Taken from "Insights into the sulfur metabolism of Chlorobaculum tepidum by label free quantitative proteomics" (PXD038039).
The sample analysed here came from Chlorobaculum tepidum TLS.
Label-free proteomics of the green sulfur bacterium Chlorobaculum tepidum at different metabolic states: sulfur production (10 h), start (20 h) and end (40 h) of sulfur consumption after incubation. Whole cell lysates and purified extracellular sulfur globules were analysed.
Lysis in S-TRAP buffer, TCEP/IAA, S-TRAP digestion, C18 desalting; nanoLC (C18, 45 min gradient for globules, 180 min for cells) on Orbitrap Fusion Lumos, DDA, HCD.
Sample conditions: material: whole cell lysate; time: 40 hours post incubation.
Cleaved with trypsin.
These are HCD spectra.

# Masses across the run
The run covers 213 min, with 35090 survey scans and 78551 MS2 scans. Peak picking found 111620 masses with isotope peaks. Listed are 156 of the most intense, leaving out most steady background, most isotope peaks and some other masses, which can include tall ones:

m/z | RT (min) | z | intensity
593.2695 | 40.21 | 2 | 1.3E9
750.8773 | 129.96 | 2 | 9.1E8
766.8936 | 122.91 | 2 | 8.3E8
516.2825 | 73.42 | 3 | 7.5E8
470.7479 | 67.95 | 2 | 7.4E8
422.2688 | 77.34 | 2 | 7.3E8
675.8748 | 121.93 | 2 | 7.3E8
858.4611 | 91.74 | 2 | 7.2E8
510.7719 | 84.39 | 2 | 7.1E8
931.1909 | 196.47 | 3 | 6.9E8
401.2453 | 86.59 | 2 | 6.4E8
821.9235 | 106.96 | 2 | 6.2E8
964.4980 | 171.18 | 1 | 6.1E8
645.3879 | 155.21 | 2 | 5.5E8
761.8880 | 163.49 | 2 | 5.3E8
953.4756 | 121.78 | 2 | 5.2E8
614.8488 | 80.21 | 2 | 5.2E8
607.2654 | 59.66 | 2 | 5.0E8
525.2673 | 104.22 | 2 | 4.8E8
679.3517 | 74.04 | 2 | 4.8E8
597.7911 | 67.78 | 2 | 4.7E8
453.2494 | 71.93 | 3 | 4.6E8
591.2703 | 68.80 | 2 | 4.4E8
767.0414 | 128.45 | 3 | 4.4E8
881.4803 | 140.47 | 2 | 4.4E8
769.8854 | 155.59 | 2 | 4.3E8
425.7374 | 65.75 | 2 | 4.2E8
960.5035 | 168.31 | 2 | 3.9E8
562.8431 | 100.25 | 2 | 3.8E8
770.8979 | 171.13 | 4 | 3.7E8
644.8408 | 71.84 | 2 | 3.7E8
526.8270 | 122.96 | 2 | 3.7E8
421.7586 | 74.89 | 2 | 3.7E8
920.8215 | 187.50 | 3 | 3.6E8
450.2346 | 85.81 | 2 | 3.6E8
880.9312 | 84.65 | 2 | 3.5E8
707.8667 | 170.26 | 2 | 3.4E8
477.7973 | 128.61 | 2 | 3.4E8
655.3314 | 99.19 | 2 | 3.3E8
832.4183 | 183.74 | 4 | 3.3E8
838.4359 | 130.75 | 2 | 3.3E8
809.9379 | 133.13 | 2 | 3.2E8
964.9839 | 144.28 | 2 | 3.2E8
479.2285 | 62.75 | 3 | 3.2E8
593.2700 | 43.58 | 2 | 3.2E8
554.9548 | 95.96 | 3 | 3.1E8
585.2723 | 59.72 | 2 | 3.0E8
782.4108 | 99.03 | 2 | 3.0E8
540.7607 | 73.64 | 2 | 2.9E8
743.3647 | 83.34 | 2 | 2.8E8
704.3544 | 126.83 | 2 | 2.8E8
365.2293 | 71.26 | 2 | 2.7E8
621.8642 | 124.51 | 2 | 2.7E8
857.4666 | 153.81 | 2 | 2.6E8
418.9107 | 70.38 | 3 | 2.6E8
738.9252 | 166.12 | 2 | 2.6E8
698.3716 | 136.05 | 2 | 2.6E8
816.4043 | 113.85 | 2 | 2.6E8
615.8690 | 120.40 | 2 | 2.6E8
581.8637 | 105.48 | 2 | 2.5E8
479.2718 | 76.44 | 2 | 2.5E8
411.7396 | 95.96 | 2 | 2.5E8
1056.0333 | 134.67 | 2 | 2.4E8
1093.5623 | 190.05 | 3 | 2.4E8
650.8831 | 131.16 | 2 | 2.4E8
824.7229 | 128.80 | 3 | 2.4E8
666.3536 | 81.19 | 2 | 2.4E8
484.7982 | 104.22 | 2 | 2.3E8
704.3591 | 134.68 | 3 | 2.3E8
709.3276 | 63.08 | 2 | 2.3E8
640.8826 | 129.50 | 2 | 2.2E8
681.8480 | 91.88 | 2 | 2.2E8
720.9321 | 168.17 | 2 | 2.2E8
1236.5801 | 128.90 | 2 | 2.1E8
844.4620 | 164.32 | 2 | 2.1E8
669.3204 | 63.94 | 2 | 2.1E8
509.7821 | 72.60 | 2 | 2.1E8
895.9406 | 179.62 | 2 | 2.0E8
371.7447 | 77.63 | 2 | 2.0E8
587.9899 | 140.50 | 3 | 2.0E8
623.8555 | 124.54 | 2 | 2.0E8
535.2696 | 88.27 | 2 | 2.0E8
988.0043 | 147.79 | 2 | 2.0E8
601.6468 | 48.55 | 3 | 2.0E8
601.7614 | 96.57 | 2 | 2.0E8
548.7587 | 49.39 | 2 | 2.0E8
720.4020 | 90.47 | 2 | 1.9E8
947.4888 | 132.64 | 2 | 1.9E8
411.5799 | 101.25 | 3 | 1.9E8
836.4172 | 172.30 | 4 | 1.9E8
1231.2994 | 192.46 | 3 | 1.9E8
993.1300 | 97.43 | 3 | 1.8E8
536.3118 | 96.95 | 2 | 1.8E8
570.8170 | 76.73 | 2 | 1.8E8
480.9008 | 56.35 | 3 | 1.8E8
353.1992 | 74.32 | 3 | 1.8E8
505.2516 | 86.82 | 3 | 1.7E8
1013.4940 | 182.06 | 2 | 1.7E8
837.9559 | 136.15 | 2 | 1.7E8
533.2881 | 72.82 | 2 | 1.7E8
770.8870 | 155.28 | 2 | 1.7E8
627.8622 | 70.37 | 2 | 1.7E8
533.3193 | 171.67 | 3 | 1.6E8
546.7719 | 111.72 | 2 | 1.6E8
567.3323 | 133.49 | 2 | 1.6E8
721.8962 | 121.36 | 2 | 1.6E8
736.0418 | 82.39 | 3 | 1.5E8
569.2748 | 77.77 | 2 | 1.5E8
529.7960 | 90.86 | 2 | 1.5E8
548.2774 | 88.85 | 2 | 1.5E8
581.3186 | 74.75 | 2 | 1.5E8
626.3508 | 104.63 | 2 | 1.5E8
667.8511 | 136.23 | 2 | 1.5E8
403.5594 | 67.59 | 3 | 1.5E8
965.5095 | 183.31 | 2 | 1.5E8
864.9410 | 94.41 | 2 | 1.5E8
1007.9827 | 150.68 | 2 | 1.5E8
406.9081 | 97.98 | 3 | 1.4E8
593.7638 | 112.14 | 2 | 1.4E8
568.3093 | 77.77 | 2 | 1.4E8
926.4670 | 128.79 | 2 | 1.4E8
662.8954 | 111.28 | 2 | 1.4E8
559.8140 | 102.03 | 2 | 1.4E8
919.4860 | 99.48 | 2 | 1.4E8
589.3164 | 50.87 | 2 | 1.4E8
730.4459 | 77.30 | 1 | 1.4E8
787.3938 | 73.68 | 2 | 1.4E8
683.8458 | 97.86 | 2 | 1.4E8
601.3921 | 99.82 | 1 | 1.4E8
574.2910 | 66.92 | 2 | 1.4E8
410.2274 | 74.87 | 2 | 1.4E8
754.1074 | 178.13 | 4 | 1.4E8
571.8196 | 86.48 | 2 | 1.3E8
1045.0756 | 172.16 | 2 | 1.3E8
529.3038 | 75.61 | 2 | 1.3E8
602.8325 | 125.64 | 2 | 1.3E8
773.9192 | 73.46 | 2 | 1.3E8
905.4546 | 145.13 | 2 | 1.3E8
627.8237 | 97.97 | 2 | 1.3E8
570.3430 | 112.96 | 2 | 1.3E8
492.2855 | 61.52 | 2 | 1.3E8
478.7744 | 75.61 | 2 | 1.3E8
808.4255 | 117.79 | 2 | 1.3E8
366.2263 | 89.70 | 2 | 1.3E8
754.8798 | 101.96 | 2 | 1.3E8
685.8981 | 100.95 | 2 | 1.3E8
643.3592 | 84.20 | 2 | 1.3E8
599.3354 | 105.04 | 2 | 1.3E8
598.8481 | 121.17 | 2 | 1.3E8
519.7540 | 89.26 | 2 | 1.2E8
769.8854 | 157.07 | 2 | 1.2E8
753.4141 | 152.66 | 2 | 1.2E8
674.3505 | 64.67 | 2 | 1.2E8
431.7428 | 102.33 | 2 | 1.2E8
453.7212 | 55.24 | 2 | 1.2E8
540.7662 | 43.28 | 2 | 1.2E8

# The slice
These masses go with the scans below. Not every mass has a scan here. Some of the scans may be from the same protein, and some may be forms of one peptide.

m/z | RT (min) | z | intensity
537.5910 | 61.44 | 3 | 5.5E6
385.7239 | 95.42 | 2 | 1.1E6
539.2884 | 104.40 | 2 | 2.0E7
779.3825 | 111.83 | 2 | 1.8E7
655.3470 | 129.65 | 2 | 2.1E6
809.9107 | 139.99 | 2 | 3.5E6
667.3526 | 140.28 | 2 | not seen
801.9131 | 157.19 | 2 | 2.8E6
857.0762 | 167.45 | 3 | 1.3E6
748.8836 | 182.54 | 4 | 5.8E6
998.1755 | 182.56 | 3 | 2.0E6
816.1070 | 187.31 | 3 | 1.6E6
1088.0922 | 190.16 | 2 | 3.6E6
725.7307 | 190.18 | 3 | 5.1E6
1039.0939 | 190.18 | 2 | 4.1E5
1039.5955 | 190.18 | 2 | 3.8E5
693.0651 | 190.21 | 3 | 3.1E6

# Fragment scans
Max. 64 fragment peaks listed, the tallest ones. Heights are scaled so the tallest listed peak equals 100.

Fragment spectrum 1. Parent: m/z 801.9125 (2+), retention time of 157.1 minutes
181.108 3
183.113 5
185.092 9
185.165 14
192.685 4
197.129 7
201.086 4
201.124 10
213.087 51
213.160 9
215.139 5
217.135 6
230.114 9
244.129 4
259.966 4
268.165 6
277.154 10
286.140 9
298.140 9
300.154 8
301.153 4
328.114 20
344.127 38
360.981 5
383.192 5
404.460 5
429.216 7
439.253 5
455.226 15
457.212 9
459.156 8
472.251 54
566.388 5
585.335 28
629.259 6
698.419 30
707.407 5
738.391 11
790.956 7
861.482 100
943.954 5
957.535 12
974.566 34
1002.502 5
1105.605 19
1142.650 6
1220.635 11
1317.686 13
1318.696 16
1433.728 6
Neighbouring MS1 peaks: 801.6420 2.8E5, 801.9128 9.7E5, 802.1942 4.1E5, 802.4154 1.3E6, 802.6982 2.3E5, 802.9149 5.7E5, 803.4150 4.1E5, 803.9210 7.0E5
Plausible peptides:
#1 GLDPDMIYLLPAER [0.99]
Protein: Gamma-glutamyl phosphate reductase (proA, Q8KCE9)
Peak labels: int DP-CO = 185.09 | int AE = 201.09 | int DP = 213.09 | int IY = 277.15 | b3 = 286.14 | int PAE = 298.14 | int DPD = 328.11 | int PDM = 344.13 | b4 = 383.19 | y4-NH3 = 455.23 | int PDMI = 457.21 | int DPDM = 459.16 | y4 = 472.25 | y5 = 585.34 | b6 = 629.26 | y6 = 698.42 | y7 = 861.48 | y8-NH3 = 957.54 | y8 = 974.57 | y9 = 1105.61 | y10 = 1220.64 | y11 = 1317.69 | y11 isotope = 1318.70

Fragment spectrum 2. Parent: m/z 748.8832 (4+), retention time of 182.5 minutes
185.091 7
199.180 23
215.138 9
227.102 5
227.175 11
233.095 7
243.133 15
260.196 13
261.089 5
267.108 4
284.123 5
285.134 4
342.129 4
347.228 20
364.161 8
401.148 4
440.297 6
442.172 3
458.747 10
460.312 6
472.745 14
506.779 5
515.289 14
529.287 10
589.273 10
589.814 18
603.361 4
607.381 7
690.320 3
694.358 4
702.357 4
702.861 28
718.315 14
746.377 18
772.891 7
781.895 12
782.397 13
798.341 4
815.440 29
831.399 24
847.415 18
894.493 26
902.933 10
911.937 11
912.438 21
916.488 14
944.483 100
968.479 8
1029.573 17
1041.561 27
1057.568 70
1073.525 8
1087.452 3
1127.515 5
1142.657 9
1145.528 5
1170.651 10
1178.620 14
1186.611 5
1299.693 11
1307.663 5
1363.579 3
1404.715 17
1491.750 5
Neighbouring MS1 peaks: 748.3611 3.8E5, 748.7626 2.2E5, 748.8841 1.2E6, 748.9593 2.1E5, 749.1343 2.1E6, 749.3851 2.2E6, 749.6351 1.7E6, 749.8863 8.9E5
Plausible peptides:
#1 LLGRYPDELLEMASPEHFGTEFLSLK [0.99]
Protein: Gamma-glutamyl phosphate reductase (proA, Q8KCE9)
Peak labels: int SP = 185.09 | a2 = 199.18 | int EL-CO = 215.14 | int PE = 227.10 | b2 = 227.18 | int EM-CO = 233.10 | int EL = 243.13 | y2 = 260.20 | int EM = 261.09 | int EH = 267.11 | int HF = 285.13 | int PDE = 342.13 | y3 = 347.23 | int PEH = 364.16 | b4 = 440.30 | y4 = 460.31 | b8++ = 472.75 | b9++ = 529.29 | y10++ = 589.81 | b5 = 603.36 | y5 = 607.38 | y12++ = 702.86 | y13++ = 746.38 | y14-H2O++ = 772.89 | y14++ = 781.90 | y14++ isotope = 782.40 | b7 = 815.44 | y15++ = 847.42 | y8 = 894.49 | y16-H2O++ = 902.93 | y16++ = 911.94 | y16++ isotope = 912.44 | a8 = 916.49 | b8 = 944.48 | y17++ = 968.48 | a9 = 1029.57 | y9 = 1041.56 | b9 = 1057.57 | a10 = 1142.66 | b10 = 1170.65 | y10 = 1178.62 | b11 = 1299.69 | y11 = 1307.66 | y12 = 1404.72 | y13 = 1491.75

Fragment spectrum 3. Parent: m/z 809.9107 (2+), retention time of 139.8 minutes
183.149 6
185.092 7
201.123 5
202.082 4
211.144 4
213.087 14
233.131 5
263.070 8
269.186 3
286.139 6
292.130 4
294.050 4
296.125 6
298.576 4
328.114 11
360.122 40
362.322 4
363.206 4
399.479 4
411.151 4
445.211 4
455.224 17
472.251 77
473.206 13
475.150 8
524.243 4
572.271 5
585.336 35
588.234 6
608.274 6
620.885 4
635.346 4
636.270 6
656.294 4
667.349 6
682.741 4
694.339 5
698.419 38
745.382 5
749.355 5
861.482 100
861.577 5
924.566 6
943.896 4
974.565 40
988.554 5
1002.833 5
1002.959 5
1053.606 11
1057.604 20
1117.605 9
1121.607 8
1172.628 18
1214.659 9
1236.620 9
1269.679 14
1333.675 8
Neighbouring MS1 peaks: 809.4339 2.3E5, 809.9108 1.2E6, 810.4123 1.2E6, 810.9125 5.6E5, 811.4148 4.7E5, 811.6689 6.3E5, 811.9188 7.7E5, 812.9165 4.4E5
Against scan 1, the neutral mass is about 16.00 Da heavier. Shared peaks include that scan's b3, y4, y5, y6, y7 and y8. Shifted by that mass: scan 1's y9 to 1121.61, y10 to 1236.62, y11 to 1333.68.
Plausible peptides:
#1 GLDPDM[+15.9949]IYLLPAER [0.99]
Protein: Gamma-glutamyl phosphate reductase (proA, Q8KCE9)
Peak labels: int LP-CO = 183.15 | int DP-CO = 185.09 | int LP = 211.14 | int DP = 213.09 | int DM[+15.9949] = 263.07 | b3 = 286.14 | int DPD = 328.11 | int PDM[+15.9949] = 360.12 | y4-NH3 = 455.22 | y4 = 472.25 | int PDM[+15.9949]I = 473.21 | int DPDM[+15.9949] = 475.15 | y5 = 585.34 | y11-CH4SO++ = 635.35 | int PDM[+15.9949]IY = 636.27 | y11++ = 667.35 | b7-CH4SO = 694.34 | y6 = 698.42 | int PDM[+15.9949]IYL = 749.36 | y7 = 861.48 | y8 = 974.57 | y9-CH4SO = 1057.60 | y9 = 1121.61 | y10-CH4SO = 1172.63 | y10 = 1236.62 | y11-CH4SO = 1269.68 | y11 = 1333.68

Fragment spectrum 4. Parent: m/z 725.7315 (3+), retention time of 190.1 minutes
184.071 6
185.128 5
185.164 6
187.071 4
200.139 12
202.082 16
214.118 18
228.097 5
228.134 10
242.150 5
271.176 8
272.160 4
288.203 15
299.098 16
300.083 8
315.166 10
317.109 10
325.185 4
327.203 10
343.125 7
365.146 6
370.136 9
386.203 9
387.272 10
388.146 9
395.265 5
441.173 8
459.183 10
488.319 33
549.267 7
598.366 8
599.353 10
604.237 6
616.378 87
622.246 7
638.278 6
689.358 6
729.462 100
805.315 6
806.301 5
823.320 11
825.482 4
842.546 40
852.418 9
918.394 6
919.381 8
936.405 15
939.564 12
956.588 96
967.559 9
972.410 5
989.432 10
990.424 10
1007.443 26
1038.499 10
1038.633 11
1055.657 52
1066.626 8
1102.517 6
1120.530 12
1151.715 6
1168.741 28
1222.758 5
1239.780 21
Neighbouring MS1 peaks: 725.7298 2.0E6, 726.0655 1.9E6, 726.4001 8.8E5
Plausible peptides:
#1 GGSDAAYSNIAIVNLIQTVIR [0.99]
Protein: Gamma-glutamyl phosphate reductase (proA, Q8KCE9)
Peak labels: b3-H2O = 184.07 | int IA = 185.13 | int DA = 187.07 | int NI-CO = 200.14 | b3 = 202.08 | int VN = 214.12 | int NI = 228.13 | int IQ = 242.15 | y2-NH3 = 271.18 | y2 = 288.20 | b4-H2O = 299.10 | int SNI = 315.17 | b4 = 317.11 | int IVN = 327.20 | int YSN = 365.15 | b5-H2O = 370.14 | int SNIA = 386.20 | y3 = 387.27 | b5 = 388.15 | b6-H2O = 441.17 | b6 = 459.18 | y4 = 488.32 | y5-H2O = 598.37 | y5-NH3 = 599.35 | b7-H2O = 604.24 | y5 = 616.38 | b7 = 622.25 | y6 = 729.46 | b9-H2O = 805.32 | b9-NH3 = 806.30 | b9 = 823.32 | y7 = 842.55 | b10-H2O = 918.39 | b10-NH3 = 919.38 | b10 = 936.41 | y8-NH3 = 939.56 | y8 = 956.59 | b11-H2O = 989.43 | b11-NH3 = 990.42 | b11 = 1007.44 | y9-NH3 = 1038.63 | y9 = 1055.66 | b12-H2O = 1102.52 | b12 = 1120.53 | y10-NH3 = 1151.72 | y10 = 1168.74 | y11-NH3 = 1222.76 | y11 = 1239.78

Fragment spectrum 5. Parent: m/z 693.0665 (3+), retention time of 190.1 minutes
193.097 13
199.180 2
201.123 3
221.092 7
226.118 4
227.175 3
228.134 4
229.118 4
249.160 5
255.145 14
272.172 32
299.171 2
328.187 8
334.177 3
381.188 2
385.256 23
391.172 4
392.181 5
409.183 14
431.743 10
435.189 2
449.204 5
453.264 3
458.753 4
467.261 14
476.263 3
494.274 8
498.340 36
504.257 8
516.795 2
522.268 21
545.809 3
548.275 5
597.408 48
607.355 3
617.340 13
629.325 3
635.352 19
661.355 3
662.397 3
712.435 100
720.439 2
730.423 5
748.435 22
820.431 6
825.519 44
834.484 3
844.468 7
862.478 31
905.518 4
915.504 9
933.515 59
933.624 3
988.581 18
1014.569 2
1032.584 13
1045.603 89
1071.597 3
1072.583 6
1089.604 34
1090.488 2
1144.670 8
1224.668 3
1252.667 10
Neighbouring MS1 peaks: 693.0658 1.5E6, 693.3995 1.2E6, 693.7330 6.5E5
Plausible peptides:
#1 EAAHILLNAVGYIDVIIPR [0.99]
Protein: Gamma-glutamyl phosphate reductase (proA, Q8KCE9)
Peak labels: int GY-CO = 193.10 | int IL-CO = 199.18 | int ID-CO = 201.12 | int GY = 221.09 | int IL = 227.18 | int LN = 228.13 | int ID = 229.12 | y2-NH3 = 255.15 | y2 = 272.17 | int LNA = 299.17 | int IDV = 328.19 | int GYI = 334.18 | a4 = 381.19 | y3 = 385.26 | b4-H2O = 391.17 | int YID = 392.18 | b4 = 409.18 | b8++ = 431.74 | int GYID = 449.20 | b9-NH3++ = 458.75 | b9++ = 467.26 | a5 = 494.27 | y4 = 498.34 | b5-H2O = 504.26 | b10++ = 516.80 | b5 = 522.27 | y5 = 597.41 | a6 = 607.36 | b6-H2O = 617.34 | b6 = 635.35 | y6 = 712.44 | a7 = 720.44 | b7-H2O = 730.42 | b7 = 748.44 | y7 = 825.52 | a8 = 834.48 | b8-H2O = 844.47 | b8 = 862.48 | a9 = 905.52 | b9-H2O = 915.50 | b9 = 933.52 | y8 = 988.58 | b10-H2O = 1014.57 | b10 = 1032.58 | y9 = 1045.60 | b11-H2O = 1071.60 | b11-NH3 = 1072.58 | b11 = 1089.60 | y10 = 1144.67 | a12 = 1224.67 | b12 = 1252.67

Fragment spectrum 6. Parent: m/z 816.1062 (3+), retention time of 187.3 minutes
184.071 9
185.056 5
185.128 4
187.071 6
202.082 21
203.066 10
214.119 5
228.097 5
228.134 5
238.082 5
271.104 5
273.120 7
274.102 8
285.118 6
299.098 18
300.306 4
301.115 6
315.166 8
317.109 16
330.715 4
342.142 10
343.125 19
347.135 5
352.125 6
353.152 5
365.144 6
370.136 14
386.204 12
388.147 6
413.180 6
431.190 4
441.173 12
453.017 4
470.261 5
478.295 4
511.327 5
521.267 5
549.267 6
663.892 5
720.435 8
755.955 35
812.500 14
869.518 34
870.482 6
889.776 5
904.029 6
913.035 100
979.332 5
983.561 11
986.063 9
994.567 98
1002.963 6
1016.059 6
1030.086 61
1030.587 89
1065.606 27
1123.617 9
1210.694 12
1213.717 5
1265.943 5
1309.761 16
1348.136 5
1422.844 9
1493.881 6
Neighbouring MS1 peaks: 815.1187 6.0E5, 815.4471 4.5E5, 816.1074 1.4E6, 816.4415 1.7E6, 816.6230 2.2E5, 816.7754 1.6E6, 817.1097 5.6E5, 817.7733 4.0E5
Against scan 4, this peptide measures about 271.12 Da heavier. Recurring here: that scan's b3, b4 and b5.
Plausible peptides:
#1 GGSDAAYSNIAIVNLIQTVIRDR [0.90]
Protein: Gamma-glutamyl phosphate reductase (proA, Q8KCE9)
Peak labels: b3-H2O = 184.07 | int SD-H2O = 185.06 | int IA = 185.13 | int DA = 187.07 | b3 = 202.08 | int SD = 203.07 | int VN = 214.12 | int NI = 228.13 | y2-NH3 = 273.12 | int SDA = 274.10 | b4-H2O = 299.10 | int SNI = 315.17 | b4 = 317.11 | int YSN-H2O = 347.14 | int YSN = 365.14 | b5-H2O = 370.14 | int SNIA = 386.20 | b5 = 388.15 | b6-H2O = 441.17 | y11++ = 663.89 | y12++ = 720.44 | y13++ = 755.96 | y14++ = 812.50 | y15++ = 869.52 | y7-NH3 = 870.48 | y16-H2O++ = 904.03 | y16++ = 913.04 | y8-NH3 = 983.56 | y17-NH3++ = 986.06 | y17++ = 994.57 | y18++ = 1030.09 | y18++ isotope = 1030.59 | y19++ = 1065.61 | y10-NH3 = 1210.69 | y11-NH3 = 1309.76 | y12-NH3 = 1422.84 | y13-NH3 = 1493.88

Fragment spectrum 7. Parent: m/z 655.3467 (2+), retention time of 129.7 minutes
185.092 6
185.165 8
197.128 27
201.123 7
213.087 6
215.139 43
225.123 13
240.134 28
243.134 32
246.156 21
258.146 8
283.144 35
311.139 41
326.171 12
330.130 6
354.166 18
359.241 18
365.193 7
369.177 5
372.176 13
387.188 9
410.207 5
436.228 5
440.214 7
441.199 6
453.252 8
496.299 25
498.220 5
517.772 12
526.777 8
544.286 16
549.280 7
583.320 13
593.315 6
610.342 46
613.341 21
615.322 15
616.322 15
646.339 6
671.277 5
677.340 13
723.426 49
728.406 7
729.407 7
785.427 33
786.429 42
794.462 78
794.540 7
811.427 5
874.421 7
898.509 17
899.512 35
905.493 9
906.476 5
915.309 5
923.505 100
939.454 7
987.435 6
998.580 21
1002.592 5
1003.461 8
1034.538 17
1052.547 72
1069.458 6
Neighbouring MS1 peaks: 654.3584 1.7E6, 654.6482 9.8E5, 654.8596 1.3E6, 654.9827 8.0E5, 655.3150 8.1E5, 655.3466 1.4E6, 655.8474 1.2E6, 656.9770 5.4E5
Plausible peptides:
#1 GSLEEALNHIAR [0.99]
Protein: Gamma-glutamyl phosphate reductase (proA, Q8KCE9)
Peak labels: int SL = 201.12 | int LE-CO = 215.14 | int LE-H2O = 225.12 | b3-H2O = 240.13 | int LE = 243.13 | y2 = 246.16 | b3 = 258.15 | int EEA = 330.13 | int LEE-H2O = 354.17 | y3 = 359.24 | int LNH = 365.19 | b4-H2O = 369.18 | int LEE = 372.18 | b4 = 387.19 | int ALNH = 436.23 | y8-H2O++ = 453.25 | y4 = 496.30 | b5-H2O = 498.22 | y9-H2O++ = 517.77 | y9++ = 526.78 | y10++ = 583.32 | y5-NH3 = 593.32 | y5 = 610.34 | parent-H2O++ = 646.34 | y6 = 723.43 | y7 = 794.46 | y8-H2O = 905.49 | y8-NH3 = 906.48 | y8 = 923.51 | y9-H2O = 1034.54 | y9 = 1052.55

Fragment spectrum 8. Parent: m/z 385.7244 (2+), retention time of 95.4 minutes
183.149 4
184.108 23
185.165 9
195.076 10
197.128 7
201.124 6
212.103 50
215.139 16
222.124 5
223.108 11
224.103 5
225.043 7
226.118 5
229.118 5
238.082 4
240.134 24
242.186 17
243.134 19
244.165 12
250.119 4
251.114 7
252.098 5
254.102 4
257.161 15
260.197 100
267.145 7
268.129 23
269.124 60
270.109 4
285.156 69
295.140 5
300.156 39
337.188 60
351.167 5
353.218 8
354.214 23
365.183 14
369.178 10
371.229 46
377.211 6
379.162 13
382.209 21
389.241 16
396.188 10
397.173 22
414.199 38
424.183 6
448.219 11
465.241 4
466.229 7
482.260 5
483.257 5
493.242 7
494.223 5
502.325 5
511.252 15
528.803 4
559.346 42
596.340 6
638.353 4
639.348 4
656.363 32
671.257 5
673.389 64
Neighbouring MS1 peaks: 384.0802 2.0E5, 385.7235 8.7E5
Plausible peptides:
#1 PNGLELK [0.98]
Protein: Gamma-glutamyl phosphate reductase (proA, Q8KCE9)
Peak labels: a2 = 184.11 | b2-NH3 = 195.08 | b2 = 212.10 | int LE-CO = 215.14 | y2-H2O = 242.19 | int LE = 243.13 | b3-H2O = 251.11 | b3-NH3 = 252.10 | y2 = 260.20 | b3 = 269.12 | int NGL = 285.16 | int GLE = 300.16 | a4 = 354.21 | b4-NH3 = 365.18 | y3-H2O = 371.23 | parent-NH3++ = 377.21 | b4 = 382.21 | y3 = 389.24 | int NGLE = 414.20 | a5 = 483.26 | b5-H2O = 493.24 | b5-NH3 = 494.22 | y4 = 502.33 | b5 = 511.25 | y5 = 559.35 | y6-NH3 = 656.36 | y6 = 673.39

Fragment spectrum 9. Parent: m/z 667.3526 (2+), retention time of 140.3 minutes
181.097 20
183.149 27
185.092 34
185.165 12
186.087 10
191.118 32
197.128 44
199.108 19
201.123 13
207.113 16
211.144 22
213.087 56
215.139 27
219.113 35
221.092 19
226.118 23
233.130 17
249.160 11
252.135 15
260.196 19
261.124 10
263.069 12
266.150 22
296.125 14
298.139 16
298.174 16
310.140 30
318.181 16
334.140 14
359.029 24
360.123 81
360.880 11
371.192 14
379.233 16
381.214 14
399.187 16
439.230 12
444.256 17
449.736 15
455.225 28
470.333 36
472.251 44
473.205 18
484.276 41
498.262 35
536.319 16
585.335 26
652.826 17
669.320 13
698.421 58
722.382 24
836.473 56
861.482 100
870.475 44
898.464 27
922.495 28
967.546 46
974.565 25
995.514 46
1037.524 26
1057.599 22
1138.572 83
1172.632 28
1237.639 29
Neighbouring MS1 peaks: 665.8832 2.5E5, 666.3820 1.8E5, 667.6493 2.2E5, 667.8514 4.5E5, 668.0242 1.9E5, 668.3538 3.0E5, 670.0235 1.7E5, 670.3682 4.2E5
Compared with scan 3, the neutral mass is about 285.12 Da lighter. Shared peaks include scan 3's y4, y5, y6, y7 and y8.
Plausible peptides:
#1 PDM[+15.9949]IYLLPAER [0.90]
Protein: Gamma-glutamyl phosphate reductase (proA, Q8KCE9)
Peak labels: a2 = 185.09 | b2 = 213.09 | b3-CH4SO = 296.13 | int PAE = 298.14 | b3 = 360.12 | y4-NH3 = 455.23 | y4 = 472.25 | b4 = 473.21 | y5 = 585.34 | y6 = 698.42 | y7 = 861.48 | y8 = 974.57 | y9-CH4SO = 1057.60 | y10-CH4SO = 1172.63

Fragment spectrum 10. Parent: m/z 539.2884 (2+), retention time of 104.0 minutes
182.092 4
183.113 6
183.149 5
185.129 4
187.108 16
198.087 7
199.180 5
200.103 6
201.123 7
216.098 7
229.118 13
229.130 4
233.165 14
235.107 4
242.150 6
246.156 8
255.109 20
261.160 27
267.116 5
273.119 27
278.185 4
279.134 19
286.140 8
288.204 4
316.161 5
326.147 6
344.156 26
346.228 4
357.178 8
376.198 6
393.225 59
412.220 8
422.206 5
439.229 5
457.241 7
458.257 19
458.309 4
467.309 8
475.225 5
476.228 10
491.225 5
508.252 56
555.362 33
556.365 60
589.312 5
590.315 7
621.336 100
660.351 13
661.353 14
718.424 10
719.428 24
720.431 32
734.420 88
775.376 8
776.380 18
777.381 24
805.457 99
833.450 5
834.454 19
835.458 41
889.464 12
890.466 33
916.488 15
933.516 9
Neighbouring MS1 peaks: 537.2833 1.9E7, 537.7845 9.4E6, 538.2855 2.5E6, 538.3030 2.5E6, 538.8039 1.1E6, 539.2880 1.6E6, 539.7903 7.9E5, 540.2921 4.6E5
Plausible peptides:
#1 GSQALIDFAR [0.99]
Protein: Gamma-glutamyl phosphate reductase (proA, Q8KCE9)
Peak labels: int AL = 185.13 | int SQ-H2O = 198.09 | int QA = 200.10 | int ID-CO = 201.12 | int SQ = 216.10 | int ID = 229.12 | y2-NH3 = 229.13 | y2 = 246.16 | b3-H2O = 255.11 | b3 = 273.12 | a4 = 316.16 | b4-H2O = 326.15 | b4 = 344.16 | y3-NH3 = 376.20 | y3 = 393.23 | b5-H2O = 439.23 | b5 = 457.24 | y8-H2O++ = 458.26 | y4-NH3 = 491.23 | y4 = 508.25 | y5 = 621.34 | y6 = 734.42 | y7 = 805.46 | y8-NH3 = 916.49 | y8 = 933.52
Apparently also in the isolation window: AGLDYPIAVR, 2+, precursor 537.80. Ions: b3 = 242.15 | b4 = 357.18 | y4 = 458.31 | y5 = 555.36 | y6 = 718.42 | y7 = 833.45

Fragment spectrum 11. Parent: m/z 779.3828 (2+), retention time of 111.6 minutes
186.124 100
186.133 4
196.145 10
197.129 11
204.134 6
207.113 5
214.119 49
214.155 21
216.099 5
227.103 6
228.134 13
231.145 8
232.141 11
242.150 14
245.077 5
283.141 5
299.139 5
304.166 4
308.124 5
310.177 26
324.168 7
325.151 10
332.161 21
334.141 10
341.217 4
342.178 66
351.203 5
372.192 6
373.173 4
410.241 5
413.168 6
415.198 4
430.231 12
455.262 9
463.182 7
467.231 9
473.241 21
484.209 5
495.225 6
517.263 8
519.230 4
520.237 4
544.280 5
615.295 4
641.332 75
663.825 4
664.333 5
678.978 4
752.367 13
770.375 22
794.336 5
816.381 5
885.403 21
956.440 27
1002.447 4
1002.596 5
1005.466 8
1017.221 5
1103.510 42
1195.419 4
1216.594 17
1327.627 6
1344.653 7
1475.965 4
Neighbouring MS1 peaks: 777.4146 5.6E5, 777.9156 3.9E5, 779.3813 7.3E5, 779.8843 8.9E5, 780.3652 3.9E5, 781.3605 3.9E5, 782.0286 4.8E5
Plausible peptides:
#1 NVQIFADEPAYYK [0.99]
Protein: Gamma-glutamyl phosphate reductase (proA, Q8KCE9)
Peak labels: a2 = 186.12 | b2 = 214.12 | int QI-CO = 214.16 | int EP = 227.10 | int VQ = 228.13 | int QI = 242.15 | int DE = 245.08 | y2 = 310.18 | b3-H2O = 324.17 | b3-NH3 = 325.15 | int PAY = 332.16 | int FAD = 334.14 | int VQI = 341.22 | b3 = 342.18 | int ADEP = 413.17 | b4 = 455.26 | int FADE = 463.18 | y3 = 473.24 | int PAYY = 495.23 | y4 = 544.28 | y5 = 641.33 | y11-H2O++ = 663.83 | y6-H2O = 752.37 | y6 = 770.38 | y7 = 885.40 | y8 = 956.44 | y9 = 1103.51 | y10 = 1216.59 | y11-NH3 = 1327.63 | y11 = 1344.65

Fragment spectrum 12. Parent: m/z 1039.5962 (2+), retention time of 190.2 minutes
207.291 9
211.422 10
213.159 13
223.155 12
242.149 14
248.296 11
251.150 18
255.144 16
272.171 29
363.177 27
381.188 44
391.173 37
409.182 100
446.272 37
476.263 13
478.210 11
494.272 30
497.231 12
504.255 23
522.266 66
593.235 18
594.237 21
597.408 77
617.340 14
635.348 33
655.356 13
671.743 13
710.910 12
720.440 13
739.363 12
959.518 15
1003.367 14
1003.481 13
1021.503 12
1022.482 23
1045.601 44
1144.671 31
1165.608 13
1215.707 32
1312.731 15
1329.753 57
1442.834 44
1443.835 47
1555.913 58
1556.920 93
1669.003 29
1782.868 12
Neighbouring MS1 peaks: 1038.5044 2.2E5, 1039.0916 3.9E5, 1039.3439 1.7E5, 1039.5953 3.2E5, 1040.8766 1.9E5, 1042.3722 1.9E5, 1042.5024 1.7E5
Plausible peptides:
#1 EAAHILLNAVGYIDVIIPR with an M+1 precursor [0.99]
Protein: Gamma-glutamyl phosphate reductase (proA, Q8KCE9)
Peak labels: int VI = 213.16 | int HI-CO = 223.16 | int HI = 251.15 | y2-NH3 = 255.14 | y2 = 272.17 | a4 = 381.19 | b4-H2O = 391.17 | b4 = 409.18 | a5 = 494.27 | b5-H2O = 504.26 | b5 = 522.27 | y5 = 597.41 | b6-H2O = 617.34 | b6 = 635.35 | y9 = 1045.60 | y10 = 1144.67 | y11 = 1215.71 | y12-NH3 = 1312.73 | y12 = 1329.75 | y13 = 1442.83 | y13 isotope = 1443.84 | y14 = 1555.91 | y14 isotope = 1556.92 | y15 = 1669.00

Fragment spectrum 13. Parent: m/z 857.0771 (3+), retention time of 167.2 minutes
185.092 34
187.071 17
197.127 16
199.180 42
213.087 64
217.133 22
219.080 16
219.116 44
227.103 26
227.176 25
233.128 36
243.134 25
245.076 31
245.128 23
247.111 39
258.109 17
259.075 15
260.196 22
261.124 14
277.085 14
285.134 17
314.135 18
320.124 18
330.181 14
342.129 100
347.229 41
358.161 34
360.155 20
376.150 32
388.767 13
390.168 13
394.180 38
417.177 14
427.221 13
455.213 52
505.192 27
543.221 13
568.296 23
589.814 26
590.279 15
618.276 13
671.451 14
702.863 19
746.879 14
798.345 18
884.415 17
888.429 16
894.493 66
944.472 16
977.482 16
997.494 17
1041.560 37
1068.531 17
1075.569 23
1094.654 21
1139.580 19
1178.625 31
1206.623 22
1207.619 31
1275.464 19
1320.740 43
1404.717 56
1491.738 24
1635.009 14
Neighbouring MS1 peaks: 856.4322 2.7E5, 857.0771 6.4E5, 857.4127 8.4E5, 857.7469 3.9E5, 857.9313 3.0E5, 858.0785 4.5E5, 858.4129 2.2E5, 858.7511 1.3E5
Compared with scan 2, the neutral mass is about 423.29 Da lighter. The peaks in common include scan 2's y3, y8, y9, y10, y10++, y12, y12++ and y13.
Plausible peptides:
#1 YPDELLEM[+15.9949]ASPEHFGTEFLSLK [0.99]
Protein: Gamma-glutamyl phosphate reductase (proA, Q8KCE9)
Peak labels: a2 = 233.13 | y2 = 260.20 | b2 = 261.12 | int SPE = 314.14 | int PDE = 342.13 | y3 = 347.23 | int DEL = 358.16 | b3 = 376.15 | int LEM[+15.9949] = 390.17 | int PDEL = 455.21 | b4 = 505.19 | int PDELL = 568.30 | y10++ = 589.81 | a5 = 590.28 | b5 = 618.28 | y12++ = 702.86 | y8 = 894.49 | y9 = 1041.56 | y10 = 1178.63 | y12 = 1404.72 | y13 = 1491.74

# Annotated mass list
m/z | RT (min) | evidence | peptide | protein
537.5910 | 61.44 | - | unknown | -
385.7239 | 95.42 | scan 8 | PNGLELK | proA
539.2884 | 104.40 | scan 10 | GSQALIDFAR | proA
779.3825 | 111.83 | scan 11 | NVQIFADEPAYYK | proA
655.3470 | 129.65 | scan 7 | GSLEEALNHIAR | proA
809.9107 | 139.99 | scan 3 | GLDPDM[+15.9949]IYLLPAER | proA
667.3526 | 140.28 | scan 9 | PDM[+15.9949]IYLLPAER | proA
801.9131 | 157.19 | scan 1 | GLDPDMIYLLPAER | proA
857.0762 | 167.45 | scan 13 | YPDELLEM[+15.9949]ASPEHFGTEFLSLK | proA
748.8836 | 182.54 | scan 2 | LLGRYPDELLEMASPEHFGTEFLSLK | proA
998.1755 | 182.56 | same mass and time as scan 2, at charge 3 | LLGRYPDELLEMASPEHFGTEFLSLK | proA
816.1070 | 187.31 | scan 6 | GGSDAAYSNIAIVNLIQTVIRDR | proA
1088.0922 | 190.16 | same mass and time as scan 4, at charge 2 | GGSDAAYSNIAIVNLIQTVIR | proA
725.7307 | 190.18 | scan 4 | GGSDAAYSNIAIVNLIQTVIR | proA
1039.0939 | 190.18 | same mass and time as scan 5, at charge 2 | EAAHILLNAVGYIDVIIPR | proA
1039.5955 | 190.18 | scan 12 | EAAHILLNAVGYIDVIIPR with an M+1 precursor | proA
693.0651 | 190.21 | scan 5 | EAAHILLNAVGYIDVIIPR | proA

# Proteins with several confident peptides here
- Scans 1, 2, 3, 4, 5, 6, 7, 8, 9, 10, 11, 12 and 13: 11 peptides of Gamma-glutamyl phosphate reductase (proA, Q8KCE9). These scans cover residues 102-108, 146-211, 281-319 and 326-337 of its 420 residues.